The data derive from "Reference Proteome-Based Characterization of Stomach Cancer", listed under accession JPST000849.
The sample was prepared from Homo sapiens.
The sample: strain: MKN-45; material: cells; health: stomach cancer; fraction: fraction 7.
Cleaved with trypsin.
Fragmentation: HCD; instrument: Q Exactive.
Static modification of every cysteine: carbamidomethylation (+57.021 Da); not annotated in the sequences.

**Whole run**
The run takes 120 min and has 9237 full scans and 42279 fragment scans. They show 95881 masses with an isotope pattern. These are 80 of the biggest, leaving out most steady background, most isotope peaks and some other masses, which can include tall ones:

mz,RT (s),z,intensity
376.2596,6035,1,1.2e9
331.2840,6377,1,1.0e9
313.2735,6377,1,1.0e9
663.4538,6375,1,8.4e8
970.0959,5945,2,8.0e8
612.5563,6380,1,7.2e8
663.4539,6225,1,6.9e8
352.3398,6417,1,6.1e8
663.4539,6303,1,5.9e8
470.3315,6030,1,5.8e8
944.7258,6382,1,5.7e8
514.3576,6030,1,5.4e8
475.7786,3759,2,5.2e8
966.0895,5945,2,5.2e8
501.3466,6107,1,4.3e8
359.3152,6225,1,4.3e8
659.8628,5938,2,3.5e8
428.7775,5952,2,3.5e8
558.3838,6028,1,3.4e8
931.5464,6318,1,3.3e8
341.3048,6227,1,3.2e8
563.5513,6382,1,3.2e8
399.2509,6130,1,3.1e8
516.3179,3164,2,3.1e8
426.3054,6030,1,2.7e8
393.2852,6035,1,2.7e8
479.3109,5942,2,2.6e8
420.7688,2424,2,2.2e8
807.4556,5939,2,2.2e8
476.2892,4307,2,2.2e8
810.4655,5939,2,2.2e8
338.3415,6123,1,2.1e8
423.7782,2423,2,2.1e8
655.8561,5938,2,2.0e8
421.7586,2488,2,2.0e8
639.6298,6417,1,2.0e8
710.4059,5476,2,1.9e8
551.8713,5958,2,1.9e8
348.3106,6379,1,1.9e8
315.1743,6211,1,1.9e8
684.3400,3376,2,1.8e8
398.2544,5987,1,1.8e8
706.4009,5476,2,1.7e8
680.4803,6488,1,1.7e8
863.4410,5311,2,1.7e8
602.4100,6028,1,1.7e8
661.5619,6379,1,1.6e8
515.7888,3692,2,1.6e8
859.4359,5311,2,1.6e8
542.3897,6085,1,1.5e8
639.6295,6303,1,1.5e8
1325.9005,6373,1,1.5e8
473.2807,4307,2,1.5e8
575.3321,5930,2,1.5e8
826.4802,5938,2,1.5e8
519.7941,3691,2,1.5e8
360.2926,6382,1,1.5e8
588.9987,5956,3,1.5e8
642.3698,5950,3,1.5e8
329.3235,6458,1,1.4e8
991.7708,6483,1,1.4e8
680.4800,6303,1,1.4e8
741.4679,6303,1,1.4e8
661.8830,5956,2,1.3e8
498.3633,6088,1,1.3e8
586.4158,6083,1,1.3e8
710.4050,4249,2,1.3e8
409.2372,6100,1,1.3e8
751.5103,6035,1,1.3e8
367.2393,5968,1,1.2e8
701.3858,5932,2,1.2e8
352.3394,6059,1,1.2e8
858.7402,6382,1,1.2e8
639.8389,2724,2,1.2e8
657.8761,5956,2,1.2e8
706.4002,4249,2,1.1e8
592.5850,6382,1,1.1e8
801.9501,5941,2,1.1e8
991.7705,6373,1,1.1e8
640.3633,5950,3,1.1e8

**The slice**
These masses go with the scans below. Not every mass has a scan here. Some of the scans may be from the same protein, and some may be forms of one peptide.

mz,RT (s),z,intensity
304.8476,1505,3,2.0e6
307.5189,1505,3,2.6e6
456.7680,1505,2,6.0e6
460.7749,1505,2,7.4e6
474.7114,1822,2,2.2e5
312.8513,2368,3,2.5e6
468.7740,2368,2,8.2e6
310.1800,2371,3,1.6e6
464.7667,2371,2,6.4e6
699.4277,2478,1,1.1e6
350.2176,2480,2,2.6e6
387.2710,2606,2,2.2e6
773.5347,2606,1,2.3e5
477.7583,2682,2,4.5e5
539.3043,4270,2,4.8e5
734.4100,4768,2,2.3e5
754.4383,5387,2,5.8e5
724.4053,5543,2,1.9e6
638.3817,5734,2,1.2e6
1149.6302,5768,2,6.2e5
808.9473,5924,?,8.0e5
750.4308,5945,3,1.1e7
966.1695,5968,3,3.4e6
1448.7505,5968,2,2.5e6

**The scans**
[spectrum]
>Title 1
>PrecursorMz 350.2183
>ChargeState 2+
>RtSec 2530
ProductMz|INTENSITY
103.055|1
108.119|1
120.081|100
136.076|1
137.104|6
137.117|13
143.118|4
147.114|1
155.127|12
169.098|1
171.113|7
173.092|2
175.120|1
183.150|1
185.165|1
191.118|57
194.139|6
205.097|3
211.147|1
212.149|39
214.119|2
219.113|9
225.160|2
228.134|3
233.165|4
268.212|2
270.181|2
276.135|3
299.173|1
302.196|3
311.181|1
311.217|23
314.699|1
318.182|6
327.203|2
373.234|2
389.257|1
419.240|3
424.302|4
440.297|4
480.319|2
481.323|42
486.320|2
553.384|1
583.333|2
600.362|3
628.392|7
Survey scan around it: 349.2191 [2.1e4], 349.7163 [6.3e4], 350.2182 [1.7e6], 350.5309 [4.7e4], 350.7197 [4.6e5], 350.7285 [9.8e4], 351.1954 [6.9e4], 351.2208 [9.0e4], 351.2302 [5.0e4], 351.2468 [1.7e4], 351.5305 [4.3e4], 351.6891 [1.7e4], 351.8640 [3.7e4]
Matches:
1. AFGLVGK[Label:13C(6)15N(2)]: 99%
From: Sodium-coupled neutral amino acid symporter 2 (SLC38A2, Q96QD8)
Fragment ions: 120.081 (immonium F); 137.117 (y1-18); 143.118 (internal GL-28); 155.127 (y1); 171.113 (internal GL); 191.118 (a2); 194.139 (y2-18); 205.097 (internal FG); 212.149 (y2); 219.113 (b2); 270.181 (internal GLV); 276.135 (b3); 311.217 (y3); 314.699 (y6^2+); 318.182 (internal FGL); 327.203 (internal GLVG); 424.302 (y4); 481.323 (y5); 628.392 (y6)

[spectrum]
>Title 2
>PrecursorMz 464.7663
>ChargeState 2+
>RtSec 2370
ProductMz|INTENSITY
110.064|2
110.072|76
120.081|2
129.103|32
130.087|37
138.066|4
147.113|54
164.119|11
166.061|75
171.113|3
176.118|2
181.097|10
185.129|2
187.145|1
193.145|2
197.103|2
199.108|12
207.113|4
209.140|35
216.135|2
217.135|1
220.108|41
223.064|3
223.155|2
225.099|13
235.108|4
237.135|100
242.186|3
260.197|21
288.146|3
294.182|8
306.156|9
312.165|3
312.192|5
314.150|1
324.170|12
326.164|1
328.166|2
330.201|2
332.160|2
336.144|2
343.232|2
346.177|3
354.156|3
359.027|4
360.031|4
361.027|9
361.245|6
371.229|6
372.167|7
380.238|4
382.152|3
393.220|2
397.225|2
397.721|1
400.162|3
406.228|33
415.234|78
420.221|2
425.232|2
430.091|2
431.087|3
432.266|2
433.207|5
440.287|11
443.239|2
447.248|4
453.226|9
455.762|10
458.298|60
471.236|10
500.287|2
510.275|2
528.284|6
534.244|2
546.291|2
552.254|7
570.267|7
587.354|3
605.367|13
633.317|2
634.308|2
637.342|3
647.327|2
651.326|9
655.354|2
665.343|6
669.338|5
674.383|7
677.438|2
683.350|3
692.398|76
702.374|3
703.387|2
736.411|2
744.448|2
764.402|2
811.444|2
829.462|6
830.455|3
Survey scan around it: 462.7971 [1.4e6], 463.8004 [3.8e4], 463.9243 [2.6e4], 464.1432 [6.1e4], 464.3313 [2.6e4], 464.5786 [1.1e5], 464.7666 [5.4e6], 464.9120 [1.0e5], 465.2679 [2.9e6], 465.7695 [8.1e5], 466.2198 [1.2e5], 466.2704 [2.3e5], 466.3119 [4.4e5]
Matches:
1. VHSFPTLK: 99%
From: Protein disulfide-isomerase (P4HB, P07237)
Fragment ions: 110.072 (immonium H); 120.081 (immonium F); 129.103 (y1-18); 130.087 (y1-17); 147.113 (y1); 171.113 (internal PT-28); 181.097 (internal PT-18); 197.103 (internal HS-28); 199.108 (internal PT); 207.113 (internal SF-28); 209.140 (a2); 225.099 (internal HS); 235.108 (internal SF); 237.135 (b2); 242.186 (y2-18); 260.197 (y2); 294.182 (y5-18^2+); 306.156 (b3-18); 312.192 (internal PTL); 314.150 (internal SFP-18); 324.170 (b3); 326.164 (b6-18^2+); 328.166 (internal FPT-18); 332.160 (internal SFP); 343.232 (y3-18); 346.177 (internal FPT); 354.156 (internal HSF-18); 361.245 (y3); 372.167 (internal HSF); 406.228 (y7-18^2+); 415.234 (y7^2+); 433.207 (internal SFPT); 440.287 (y4-18); 443.239 (a4); 453.226 (b4-18); 455.762 (p-18^2+); 458.298 (y4); 471.236 (b4); 587.354 (y5-18); 605.367 (y5); 651.326 (b6-18); 669.338 (b6); 674.383 (y6-18); 692.398 (y6); 811.444 (y7-18); 829.462 (y7)

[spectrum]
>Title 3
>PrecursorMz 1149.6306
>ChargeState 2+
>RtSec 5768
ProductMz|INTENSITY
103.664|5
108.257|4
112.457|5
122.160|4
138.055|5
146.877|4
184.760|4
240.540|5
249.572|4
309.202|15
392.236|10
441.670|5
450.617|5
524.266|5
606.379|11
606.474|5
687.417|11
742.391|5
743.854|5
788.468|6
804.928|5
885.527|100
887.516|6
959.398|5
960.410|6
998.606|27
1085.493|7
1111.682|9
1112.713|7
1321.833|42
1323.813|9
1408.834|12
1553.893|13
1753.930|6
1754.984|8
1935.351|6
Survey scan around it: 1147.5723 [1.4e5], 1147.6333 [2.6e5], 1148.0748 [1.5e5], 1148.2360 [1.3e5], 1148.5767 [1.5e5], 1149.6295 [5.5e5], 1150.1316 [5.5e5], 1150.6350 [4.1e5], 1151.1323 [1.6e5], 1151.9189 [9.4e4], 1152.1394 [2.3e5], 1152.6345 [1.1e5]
Matches:
1. ASLDSAGGSGSSPILLPTPVVGGPR[Label:13C(6)]: 90%
From: Rhotekin (RTKN, Q9BST9)
Fragment ions: 392.236 (y4); 687.417 (y7); 788.468 (y8); 885.527 (y9); 959.398 (b12-18); 998.606 (y10); 1111.682 (y11); 1321.833 (y13); 1408.834 (y14)

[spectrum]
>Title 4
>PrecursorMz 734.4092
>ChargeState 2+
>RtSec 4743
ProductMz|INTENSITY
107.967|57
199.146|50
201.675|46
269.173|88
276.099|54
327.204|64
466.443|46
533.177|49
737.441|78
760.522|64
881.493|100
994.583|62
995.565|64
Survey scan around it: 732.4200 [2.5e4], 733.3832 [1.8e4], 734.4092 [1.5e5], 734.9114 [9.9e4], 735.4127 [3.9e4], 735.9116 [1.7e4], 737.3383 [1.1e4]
Matches:
1. VVQM[Oxidation]LGSLGGQINK[Label:13C(6)15N(2)]: 90%
From: DNA-dependent protein kinase catalytic subunit (PRKDC, P78527)
Fragment ions: 199.146 (b2); 269.173 (y2); 327.204 (b3); 737.441 (y7); 881.493 (y9); 994.583 (y10)

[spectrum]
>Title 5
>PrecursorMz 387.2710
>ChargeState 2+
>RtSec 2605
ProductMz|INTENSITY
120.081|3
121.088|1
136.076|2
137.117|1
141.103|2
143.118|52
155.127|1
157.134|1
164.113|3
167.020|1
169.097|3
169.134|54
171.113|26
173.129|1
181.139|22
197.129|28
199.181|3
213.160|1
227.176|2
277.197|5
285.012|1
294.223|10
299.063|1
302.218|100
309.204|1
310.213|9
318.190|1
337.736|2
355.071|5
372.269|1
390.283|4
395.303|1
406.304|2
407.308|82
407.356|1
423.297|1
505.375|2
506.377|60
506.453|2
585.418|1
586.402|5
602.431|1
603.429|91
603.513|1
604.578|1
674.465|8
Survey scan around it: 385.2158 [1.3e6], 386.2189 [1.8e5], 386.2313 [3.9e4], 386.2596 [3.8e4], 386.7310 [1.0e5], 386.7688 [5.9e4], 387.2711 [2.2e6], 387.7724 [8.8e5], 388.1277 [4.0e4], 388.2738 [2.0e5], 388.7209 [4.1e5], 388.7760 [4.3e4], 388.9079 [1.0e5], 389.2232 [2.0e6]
Matches:
1. VAPVLIR[Label:13C(6)]: 99%
From: Glycylpeptide N-tetradecanoyltransferase 1 (NMT1, P30419) (or a close relative)
Fragment ions: 141.103 (internal AP-28); 143.118 (a2); 164.113 (y1-17); 169.097 (internal AP); 169.134 (internal PV-28); 171.113 (b2); 181.139 (y1); 197.129 (internal PV); 199.181 (internal LI-28); 213.160 (internal VL); 227.176 (internal LI); 277.197 (y2-17); 294.223 (y2); 302.218 (y5^2+); 310.213 (internal PVL); 337.736 (y6^2+); 390.283 (y3-17); 407.308 (y3); 423.297 (internal PVLI); 506.377 (y4); 586.402 (y5-17); 603.429 (y5); 674.465 (y6)

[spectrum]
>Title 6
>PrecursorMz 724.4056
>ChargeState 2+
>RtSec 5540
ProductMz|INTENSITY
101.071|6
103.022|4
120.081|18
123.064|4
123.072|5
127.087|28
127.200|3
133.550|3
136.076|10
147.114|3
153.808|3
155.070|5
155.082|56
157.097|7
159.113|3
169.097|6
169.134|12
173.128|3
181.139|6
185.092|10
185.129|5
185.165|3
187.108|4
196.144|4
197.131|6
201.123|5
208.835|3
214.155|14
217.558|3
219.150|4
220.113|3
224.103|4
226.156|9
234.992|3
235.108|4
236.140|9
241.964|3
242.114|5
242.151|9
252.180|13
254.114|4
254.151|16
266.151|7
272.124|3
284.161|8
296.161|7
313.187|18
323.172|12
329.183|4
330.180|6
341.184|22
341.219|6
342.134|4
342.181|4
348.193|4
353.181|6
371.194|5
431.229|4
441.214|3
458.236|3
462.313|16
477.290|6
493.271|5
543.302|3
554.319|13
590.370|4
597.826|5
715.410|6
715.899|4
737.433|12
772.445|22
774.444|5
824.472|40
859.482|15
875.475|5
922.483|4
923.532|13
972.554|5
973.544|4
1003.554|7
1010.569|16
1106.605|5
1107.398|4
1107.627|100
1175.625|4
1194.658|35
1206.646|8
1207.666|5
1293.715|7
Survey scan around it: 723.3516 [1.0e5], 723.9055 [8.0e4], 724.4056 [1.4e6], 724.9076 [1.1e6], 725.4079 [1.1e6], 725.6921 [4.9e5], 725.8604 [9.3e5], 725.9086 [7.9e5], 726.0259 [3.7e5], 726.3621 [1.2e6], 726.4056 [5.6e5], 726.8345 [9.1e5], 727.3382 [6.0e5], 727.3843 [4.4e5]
Matches:
1. GPVSPSVSFQPLAR[Label:13C(6)]: 99%
From: Mitochondrial antiviral-signaling protein (MAVS, Q7Z434)
Fragment ions: 101.071 (immonium Q); 120.081 (immonium F); 127.087 (a2); 155.082 (b2); 157.097 (internal SP-28); 159.113 (internal VS-28); 169.097 (internal VS-18); 181.139 (y1); 185.092 (internal SP); 185.129 (internal LA); 187.108 (internal VS); 226.156 (a3); 235.108 (internal SF); 236.140 (b3-18); 252.180 (y2); 254.114 (internal SPS-18); 254.151 (b3); 266.151 (internal PVS-18); 272.124 (internal SPS); 284.161 (internal PVS); 313.187 (a4); 323.172 (b4-18); 341.184 (b4); 371.194 (internal VSPS); 462.313 (y4); 554.319 (y10^2+); 590.370 (y5); 597.826 (y11^2+); 715.410 (p-18^2+); 715.899 (p-17^2+); 737.433 (y6); 824.472 (y7); 923.532 (y8); 1010.569 (y9); 1107.627 (y10); 1194.658 (y11); 1293.715 (y12)

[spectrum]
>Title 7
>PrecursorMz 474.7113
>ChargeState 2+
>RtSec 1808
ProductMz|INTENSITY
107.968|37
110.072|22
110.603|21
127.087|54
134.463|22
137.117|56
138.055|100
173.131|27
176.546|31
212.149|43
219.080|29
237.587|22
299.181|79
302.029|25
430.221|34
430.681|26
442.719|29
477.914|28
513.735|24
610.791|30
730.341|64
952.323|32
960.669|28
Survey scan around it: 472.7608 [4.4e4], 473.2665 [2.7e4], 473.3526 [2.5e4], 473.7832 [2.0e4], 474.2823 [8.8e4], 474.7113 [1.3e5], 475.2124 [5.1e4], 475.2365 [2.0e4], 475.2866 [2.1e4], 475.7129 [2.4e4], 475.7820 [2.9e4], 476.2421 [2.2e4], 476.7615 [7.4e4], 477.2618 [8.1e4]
Matches:
1. AM[Oxidation]NWMSGK[Label:13C(6)15N(2)]: 99%
From: ATP-dependent 6-phosphofructokinase, muscle type (PFKM, P08237)
Fragment ions: 137.117 (y1-18); 212.149 (y2); 219.080 (b2); 299.181 (y3); 430.221 (y4); 430.681 (y7-17^2+); 730.341 (y6)

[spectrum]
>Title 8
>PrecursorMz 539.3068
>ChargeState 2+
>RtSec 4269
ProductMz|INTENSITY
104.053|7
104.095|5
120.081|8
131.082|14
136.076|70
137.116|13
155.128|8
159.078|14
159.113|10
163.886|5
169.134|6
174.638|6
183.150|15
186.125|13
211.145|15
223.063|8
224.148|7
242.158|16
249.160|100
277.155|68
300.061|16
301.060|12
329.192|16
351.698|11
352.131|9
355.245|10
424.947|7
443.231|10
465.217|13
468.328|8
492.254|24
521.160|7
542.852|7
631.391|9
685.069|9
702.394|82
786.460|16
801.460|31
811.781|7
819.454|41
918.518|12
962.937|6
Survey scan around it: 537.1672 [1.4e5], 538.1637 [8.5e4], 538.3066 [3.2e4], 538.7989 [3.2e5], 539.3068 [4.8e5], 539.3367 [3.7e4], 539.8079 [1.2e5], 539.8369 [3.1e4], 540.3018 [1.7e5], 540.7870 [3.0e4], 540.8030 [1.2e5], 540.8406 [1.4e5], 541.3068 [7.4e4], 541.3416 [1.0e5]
Matches:
1. LYVPLYSSK[Label:13C(6)15N(2)]: 99%
From: E3 ubiquitin-protein ligase UBR5 (UBR5, O95071)
Fragment ions: 136.076 (immonium Y); 137.116 (y1-18); 155.128 (y1); 183.150 (internal PL-28); 211.145 (internal PL); 224.148 (y2-18); 242.158 (y2); 249.160 (a2); 277.155 (b2); 329.192 (y3); 351.698 (y6^2+); 492.254 (y4); 702.394 (y6); 801.460 (y7)

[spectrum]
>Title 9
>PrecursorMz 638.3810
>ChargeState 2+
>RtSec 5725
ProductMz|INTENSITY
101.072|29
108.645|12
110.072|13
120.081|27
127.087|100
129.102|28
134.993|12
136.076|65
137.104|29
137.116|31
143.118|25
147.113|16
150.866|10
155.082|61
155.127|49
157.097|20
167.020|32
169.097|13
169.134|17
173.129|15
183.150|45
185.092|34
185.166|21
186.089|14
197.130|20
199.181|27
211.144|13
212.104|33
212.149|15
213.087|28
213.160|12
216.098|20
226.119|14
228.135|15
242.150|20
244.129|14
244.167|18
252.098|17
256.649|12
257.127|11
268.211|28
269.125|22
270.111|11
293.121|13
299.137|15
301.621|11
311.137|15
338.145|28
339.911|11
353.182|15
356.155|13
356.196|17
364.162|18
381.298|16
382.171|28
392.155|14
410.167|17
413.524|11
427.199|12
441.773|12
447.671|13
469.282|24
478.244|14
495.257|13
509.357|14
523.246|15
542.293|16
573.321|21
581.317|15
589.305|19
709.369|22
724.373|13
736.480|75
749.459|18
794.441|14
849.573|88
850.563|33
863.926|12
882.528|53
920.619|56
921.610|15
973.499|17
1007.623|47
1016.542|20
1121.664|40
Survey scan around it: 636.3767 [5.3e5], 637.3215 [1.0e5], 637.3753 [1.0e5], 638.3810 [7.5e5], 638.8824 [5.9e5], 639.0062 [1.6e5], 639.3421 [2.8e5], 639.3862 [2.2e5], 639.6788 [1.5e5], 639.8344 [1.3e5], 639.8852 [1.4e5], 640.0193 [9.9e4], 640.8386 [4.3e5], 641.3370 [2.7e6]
Matches:
1. GPNSALVQQLIK[Label:13C(6)15N(2)]: 99%
From: Serine/threonine-protein phosphatase 6 regulatory subunit 3 (PPP6R3, Q5H9R7)
Fragment ions: 101.072 (immonium Q); 127.087 (a2); 137.116 (y1-18); 155.082 (b2); 155.127 (y1); 252.098 (b3-17); 268.211 (y2); 269.125 (b3); 299.137 (internal PNS); 338.145 (b4-18); 356.155 (b4); 356.196 (internal VQQ); 381.298 (y3); 410.167 (b5-17); 427.199 (b5); 469.282 (internal LVQQ); 509.357 (y4); 523.246 (b6-17); 736.480 (y6); 849.573 (y7); 920.619 (y8); 1007.623 (y9); 1121.664 (y10)

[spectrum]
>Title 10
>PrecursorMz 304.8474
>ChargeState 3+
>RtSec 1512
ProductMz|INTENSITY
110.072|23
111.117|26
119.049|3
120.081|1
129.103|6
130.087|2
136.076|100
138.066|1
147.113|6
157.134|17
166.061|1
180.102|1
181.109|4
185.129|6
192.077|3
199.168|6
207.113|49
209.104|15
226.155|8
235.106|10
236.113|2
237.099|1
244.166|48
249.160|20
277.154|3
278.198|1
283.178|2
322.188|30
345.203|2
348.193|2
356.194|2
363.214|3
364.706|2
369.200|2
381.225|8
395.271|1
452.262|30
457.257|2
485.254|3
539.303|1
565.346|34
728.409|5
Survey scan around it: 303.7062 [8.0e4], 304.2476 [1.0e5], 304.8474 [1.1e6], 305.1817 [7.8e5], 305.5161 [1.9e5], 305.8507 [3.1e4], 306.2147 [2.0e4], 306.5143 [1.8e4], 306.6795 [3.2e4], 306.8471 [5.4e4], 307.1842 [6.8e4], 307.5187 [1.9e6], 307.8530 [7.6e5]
Matches:
1. LAYIAHPK: 99%
From: Large ribosomal subunit protein eL29 (RPL29, P47914)
Fragment ions: 110.072 (immonium H); 129.103 (y1-18); 130.087 (y1-17); 136.076 (immonium Y); 147.113 (y1); 157.134 (a2); 181.109 (internal AH-28); 185.129 (b2); 209.104 (internal AH); 226.155 (y2-18); 244.166 (y2); 249.160 (internal YI-28); 277.154 (internal YI); 283.178 (y5^2+); 322.188 (internal IAH); 348.193 (b3); 356.194 (y6-17^2+); 363.214 (y3-18); 364.706 (y6^2+); 381.225 (y3); 452.262 (y4); 485.254 (internal YIAH); 565.346 (y5); 728.409 (y6)

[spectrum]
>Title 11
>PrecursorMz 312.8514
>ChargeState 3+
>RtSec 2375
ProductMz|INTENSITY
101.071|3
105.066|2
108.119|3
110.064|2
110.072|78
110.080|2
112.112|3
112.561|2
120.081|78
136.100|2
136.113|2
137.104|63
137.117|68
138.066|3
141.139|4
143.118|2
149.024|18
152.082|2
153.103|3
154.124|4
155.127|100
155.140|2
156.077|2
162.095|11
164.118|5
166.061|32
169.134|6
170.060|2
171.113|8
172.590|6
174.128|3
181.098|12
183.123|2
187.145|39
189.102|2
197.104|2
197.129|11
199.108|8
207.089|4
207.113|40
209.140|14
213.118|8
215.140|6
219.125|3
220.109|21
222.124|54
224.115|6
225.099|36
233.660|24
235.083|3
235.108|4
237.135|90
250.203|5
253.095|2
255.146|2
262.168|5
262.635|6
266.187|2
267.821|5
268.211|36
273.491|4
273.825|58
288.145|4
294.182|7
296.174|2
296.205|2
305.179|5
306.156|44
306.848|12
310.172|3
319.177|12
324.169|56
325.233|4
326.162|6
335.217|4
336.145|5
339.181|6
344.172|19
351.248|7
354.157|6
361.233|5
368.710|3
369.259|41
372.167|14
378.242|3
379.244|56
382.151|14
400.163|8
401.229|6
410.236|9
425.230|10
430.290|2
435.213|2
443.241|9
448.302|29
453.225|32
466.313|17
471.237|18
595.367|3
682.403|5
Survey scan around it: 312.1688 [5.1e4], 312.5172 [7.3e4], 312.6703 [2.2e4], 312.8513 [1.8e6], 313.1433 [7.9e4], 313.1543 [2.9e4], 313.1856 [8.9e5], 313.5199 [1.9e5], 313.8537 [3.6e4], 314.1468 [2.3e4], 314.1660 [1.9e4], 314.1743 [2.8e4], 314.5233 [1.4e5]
Relative to scan 2, the neutral mass is about 8.01 Da heavier. The peaks in common include scan 2's b2, b3 and b4. Moved by the same mass: that scan's y1 to 155.127, y2 to 268.211, y3 to 369.259, y4 to 466.313.
Matches:
1. VHSFPTLK[Label:13C(6)15N(2)]: 99%
From: Protein disulfide-isomerase (P4HB, P07237)
Fragment ions: 110.064 (b2-18^2+); 110.072 (immonium H); 120.081 (immonium F); 137.117 (y1-18); 155.127 (y1); 171.113 (internal PT-28); 181.098 (internal PT-18); 187.145 (internal TL-28); 197.104 (internal HS-28); 197.129 (internal TL-18); 199.108 (internal PT); 207.089 (internal HS-18); 207.113 (internal SF-28); 209.140 (a2); 215.140 (internal TL); 219.125 (b2-18); 225.099 (internal HS); 233.660 (y4^2+); 235.108 (internal SF); 237.135 (b2); 250.203 (y2-18); 268.211 (y2); 296.174 (a3); 306.156 (b3-18); 306.848 (p-18^3+); 324.169 (b3); 351.248 (y3-18); 354.157 (internal HSF-18); 369.259 (y3); 372.167 (internal HSF); 410.236 (y7-18^2+); 443.241 (a4); 448.302 (y4-18); 453.225 (b4-18); 466.313 (y4); 471.237 (b4); 595.367 (y5-18); 682.403 (y6-18)

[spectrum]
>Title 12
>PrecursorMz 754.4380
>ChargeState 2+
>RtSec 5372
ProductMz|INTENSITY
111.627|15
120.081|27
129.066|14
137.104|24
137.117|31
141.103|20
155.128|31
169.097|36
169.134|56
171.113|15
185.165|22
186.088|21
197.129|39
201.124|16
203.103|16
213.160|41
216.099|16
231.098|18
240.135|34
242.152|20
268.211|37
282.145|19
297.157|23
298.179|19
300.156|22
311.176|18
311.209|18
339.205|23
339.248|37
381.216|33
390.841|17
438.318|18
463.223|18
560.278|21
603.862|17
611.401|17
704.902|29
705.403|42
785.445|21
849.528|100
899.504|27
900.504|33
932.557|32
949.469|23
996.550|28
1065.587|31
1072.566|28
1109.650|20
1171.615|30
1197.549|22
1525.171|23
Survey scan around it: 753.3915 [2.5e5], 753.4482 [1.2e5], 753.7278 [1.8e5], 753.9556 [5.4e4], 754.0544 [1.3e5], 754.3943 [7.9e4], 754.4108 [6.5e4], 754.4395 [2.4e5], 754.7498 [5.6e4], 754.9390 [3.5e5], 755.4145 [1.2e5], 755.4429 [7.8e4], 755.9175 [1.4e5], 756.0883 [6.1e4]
Matches:
1. VPTTLM[Oxidation]PVNTVALK[Label:13C(6)15N(2)]: 99%
From: Mitochondrial antiviral-signaling protein (MAVS, Q7Z434)
Fragment ions: 137.117 (y1-18); 155.128 (y1); 169.134 (a2); 197.129 (b2); 268.211 (y2); 282.145 (internal PTT-18); 298.179 (b3); 300.156 (internal PTT); 339.248 (y3); 381.216 (b4-18); 438.318 (y4); 463.223 (internal TTLM[Oxidation]); 560.278 (internal PTTLM[Oxidation]); 704.902 (y13^2+); 705.403 (y13^2+ M+1); 849.528 (y8); 1109.650 (y10)

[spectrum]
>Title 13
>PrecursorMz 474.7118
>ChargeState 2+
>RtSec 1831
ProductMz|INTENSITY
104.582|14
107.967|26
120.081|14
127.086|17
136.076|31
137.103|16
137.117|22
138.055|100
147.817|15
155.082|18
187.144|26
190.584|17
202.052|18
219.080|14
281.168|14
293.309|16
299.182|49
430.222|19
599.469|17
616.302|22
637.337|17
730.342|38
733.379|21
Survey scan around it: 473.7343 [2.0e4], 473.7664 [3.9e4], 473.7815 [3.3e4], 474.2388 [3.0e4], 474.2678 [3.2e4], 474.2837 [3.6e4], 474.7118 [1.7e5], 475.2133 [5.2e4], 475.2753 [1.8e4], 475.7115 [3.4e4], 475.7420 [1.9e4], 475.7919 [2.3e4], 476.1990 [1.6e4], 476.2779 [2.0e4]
Same precursor as scan 7 and at about the same time. Shared peaks include scan 7's b2, y3, y4 and y6.
Matches:
1. AM[Oxidation]NWMSGK[Label:13C(6)15N(2)]: 99%
From: ATP-dependent 6-phosphofructokinase, muscle type (PFKM, P08237)
Fragment ions: 137.117 (y1-18); 155.082 (b2-64); 219.080 (b2); 281.168 (y3-18); 299.182 (y3); 430.222 (y4); 616.302 (y5); 730.342 (y6)

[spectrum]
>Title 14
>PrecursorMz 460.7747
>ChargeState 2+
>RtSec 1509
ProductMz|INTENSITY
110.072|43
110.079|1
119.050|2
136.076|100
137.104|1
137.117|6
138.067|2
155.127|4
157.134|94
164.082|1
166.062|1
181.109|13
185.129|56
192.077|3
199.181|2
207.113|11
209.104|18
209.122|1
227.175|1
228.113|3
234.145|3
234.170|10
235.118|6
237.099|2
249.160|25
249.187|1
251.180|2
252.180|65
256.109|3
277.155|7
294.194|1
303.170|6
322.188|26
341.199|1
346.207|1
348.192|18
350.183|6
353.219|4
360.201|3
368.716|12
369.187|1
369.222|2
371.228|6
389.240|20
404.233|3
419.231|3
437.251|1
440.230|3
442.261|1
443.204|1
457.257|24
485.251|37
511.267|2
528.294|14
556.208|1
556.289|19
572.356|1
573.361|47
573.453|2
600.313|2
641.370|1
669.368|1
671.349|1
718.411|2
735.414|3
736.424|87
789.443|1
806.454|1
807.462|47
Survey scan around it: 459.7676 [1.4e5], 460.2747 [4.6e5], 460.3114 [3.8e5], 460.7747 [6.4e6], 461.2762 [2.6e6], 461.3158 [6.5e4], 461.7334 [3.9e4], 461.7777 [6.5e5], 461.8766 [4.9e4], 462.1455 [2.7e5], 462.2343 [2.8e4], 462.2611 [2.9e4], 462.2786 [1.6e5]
Against scan 10, the neutral mass is about 8.01 Da heavier. Shared peaks include scan 10's b2 and b3. Shifted by that mass: scan 10's y1 to 155.127, y2 to 252.180, y3 to 389.240, y5 to 573.361, y6 to 736.424.
Matches:
1. LAYIAHPK[Label:13C(6)15N(2)]: 99%
From: Large ribosomal subunit protein eL29 (RPL29, P47914)
Fragment ions: 110.072 (immonium H); 136.076 (immonium Y); 137.117 (y1-18); 155.127 (y1); 157.134 (a2); 181.109 (internal AH-28); 185.129 (b2); 209.104 (internal AH); 234.170 (y2-18); 235.118 (internal HP); 249.160 (internal YI-28); 252.180 (y2); 277.155 (internal YI); 322.188 (internal IAH); 348.192 (b3); 360.201 (y6-17^2+); 368.716 (y6^2+); 371.228 (y3-18); 389.240 (y3); 404.233 (y7^2+); 419.231 (internal AYIA); 485.251 (internal YIAH); 573.361 (y5); 669.368 (b6); 736.424 (y6); 807.462 (y7)

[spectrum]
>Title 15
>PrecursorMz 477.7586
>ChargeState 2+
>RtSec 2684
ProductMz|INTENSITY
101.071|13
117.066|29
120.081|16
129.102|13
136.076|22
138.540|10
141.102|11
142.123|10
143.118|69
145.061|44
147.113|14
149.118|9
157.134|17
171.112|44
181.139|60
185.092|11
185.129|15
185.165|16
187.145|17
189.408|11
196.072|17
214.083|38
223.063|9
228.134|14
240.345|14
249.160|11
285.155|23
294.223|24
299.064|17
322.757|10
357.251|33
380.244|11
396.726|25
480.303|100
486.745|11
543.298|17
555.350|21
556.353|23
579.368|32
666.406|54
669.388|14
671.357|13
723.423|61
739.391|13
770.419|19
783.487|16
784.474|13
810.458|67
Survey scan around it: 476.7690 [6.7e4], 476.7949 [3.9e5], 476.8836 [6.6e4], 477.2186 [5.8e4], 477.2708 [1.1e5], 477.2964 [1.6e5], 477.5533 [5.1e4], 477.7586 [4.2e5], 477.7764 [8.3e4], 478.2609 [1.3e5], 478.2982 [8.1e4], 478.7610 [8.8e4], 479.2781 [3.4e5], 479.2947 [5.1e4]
Matches:
1. GSSGSVWLR[Label:13C(6)]: 99%
From: UDP-galactose translocator (SLC35A2, P78381)
Fragment ions: 117.066 (a2); 145.061 (b2); 181.139 (y1); 214.083 (b3-18); 294.223 (y2); 396.726 (y7-18^2+); 480.303 (y3); 579.368 (y4); 666.406 (y5); 723.423 (y6); 810.458 (y7)

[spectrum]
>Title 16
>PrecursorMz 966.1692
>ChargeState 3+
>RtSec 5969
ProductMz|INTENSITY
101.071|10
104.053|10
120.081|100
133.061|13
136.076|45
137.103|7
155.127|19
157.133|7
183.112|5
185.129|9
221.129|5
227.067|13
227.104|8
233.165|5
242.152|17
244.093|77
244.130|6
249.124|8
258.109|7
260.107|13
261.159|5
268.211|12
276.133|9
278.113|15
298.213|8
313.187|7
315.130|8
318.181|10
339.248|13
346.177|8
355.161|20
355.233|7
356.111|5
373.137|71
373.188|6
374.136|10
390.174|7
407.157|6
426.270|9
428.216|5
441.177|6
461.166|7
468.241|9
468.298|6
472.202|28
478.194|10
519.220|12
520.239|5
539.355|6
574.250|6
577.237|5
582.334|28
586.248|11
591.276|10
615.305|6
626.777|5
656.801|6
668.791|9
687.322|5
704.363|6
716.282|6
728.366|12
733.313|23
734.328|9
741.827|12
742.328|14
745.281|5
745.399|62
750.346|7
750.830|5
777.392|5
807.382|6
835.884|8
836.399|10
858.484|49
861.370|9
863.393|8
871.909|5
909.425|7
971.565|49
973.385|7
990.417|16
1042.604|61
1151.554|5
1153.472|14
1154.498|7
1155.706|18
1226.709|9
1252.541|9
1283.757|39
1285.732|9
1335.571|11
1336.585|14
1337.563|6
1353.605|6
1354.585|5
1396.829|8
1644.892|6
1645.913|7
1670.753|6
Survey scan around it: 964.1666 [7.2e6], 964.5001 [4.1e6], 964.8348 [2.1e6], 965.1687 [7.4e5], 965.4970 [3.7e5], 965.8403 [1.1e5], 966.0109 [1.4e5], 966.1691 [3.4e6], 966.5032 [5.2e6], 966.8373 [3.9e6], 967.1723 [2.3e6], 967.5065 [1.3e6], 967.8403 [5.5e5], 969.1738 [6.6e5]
Matches:
1. DQEVNFQEYVTFLGALALIYNEALK[Label:13C(6)15N(2)]: 99%
From: Protein S100-A6 (S100A6, P06703)
Fragment ions: 101.071 (immonium Q); 120.081 (immonium F); 136.076 (immonium Y); 155.127 (y1); 157.133 (internal AL-28); 185.129 (internal AL); 221.129 (internal TF-28); 227.067 (b2-17); 233.165 (internal FL-28); 242.152 (internal LGA); 244.093 (b2); 249.124 (internal TF); 258.109 (internal QE); 261.159 (internal FL); 268.211 (y2); 276.133 (internal FQ); 278.113 (internal YN); 298.213 (internal LAL); 313.187 (internal GALA); 315.130 (internal NEA); 318.181 (internal FLG); 339.248 (y3); 355.233 (internal LGAL); 356.111 (b3-17); 373.137 (b3); 407.157 (internal YNE); 428.216 (internal NEAL); 468.298 (y4); 472.202 (b4); 478.194 (internal YNEA); 519.220 (internal NFQE); 520.239 (internal QEYV); 582.334 (y5); 586.248 (b5); 716.282 (b6-17); 728.366 (y6-17); 733.313 (b6); 745.399 (y6); 858.484 (y7); 861.370 (b7); 971.565 (y8); 973.385 (b8-17); 990.417 (b8); 1042.604 (y9); 1153.472 (b9); 1155.706 (y10); 1226.709 (y11); 1252.541 (b10); 1283.757 (y12); 1335.571 (b11-18); 1336.585 (b11-17); 1353.605 (b11); 1396.829 (y13); 1670.753 (b14)

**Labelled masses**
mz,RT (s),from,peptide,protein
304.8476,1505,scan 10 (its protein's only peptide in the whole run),LAYIAHPK,RPL29 (rests on one peptide)
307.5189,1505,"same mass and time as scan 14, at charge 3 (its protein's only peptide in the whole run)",LAYIAHPK[Label:13C(6)15N(2)],RPL29 (rests on one peptide)
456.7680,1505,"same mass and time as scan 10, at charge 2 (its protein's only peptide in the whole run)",LAYIAHPK,RPL29 (rests on one peptide)
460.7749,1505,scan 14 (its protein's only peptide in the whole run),LAYIAHPK[Label:13C(6)15N(2)],RPL29 (rests on one peptide)
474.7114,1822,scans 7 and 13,AM[Oxidation]NWMSGK[Label:13C(6)15N(2)],PFKM
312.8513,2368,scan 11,VHSFPTLK[Label:13C(6)15N(2)],P4HB
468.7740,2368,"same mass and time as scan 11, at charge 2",VHSFPTLK[Label:13C(6)15N(2)],P4HB
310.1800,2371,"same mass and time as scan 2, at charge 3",VHSFPTLK,P4HB
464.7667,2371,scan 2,VHSFPTLK,P4HB
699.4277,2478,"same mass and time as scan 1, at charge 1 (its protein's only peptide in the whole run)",AFGLVGK[Label:13C(6)15N(2)],SLC38A2 (rests on one peptide)
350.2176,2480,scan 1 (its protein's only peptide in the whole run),AFGLVGK[Label:13C(6)15N(2)],SLC38A2 (rests on one peptide)
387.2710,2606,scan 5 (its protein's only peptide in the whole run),VAPVLIR[Label:13C(6)],NMT1 (or a close relative) (rests on one peptide)
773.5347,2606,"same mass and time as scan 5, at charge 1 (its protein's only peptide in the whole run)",VAPVLIR[Label:13C(6)],NMT1 (or a close relative) (rests on one peptide)
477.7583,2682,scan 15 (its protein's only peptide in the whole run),GSSGSVWLR[Label:13C(6)],SLC35A2 (rests on one peptide)
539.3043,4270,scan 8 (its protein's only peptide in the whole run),LYVPLYSSK[Label:13C(6)15N(2)],UBR5 (rests on one peptide)
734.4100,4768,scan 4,VVQM[Oxidation]LGSLGGQINK[Label:13C(6)15N(2)],PRKDC
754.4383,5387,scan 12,VPTTLM[Oxidation]PVNTVALK[Label:13C(6)15N(2)],MAVS
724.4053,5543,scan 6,GPVSPSVSFQPLAR[Label:13C(6)],MAVS
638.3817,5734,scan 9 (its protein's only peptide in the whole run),GPNSALVQQLIK[Label:13C(6)15N(2)],PPP6R3 (rests on one peptide)
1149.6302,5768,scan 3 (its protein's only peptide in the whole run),ASLDSAGGSGSSPILLPTPVVGGPR[Label:13C(6)],RTKN (rests on one peptide)
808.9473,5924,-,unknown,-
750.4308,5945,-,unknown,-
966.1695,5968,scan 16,DQEVNFQEYVTFLGALALIYNEALK[Label:13C(6)15N(2)],S100A6
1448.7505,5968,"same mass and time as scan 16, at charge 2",DQEVNFQEYVTFLGALALIYNEALK[Label:13C(6)15N(2)],S100A6

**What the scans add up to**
- Scans 6 and 12: 2 peptides of Mitochondrial antiviral-signaling protein (MAVS, Q7Z434). These scans cover residues 219-232 and 298-311 of its 540 residues.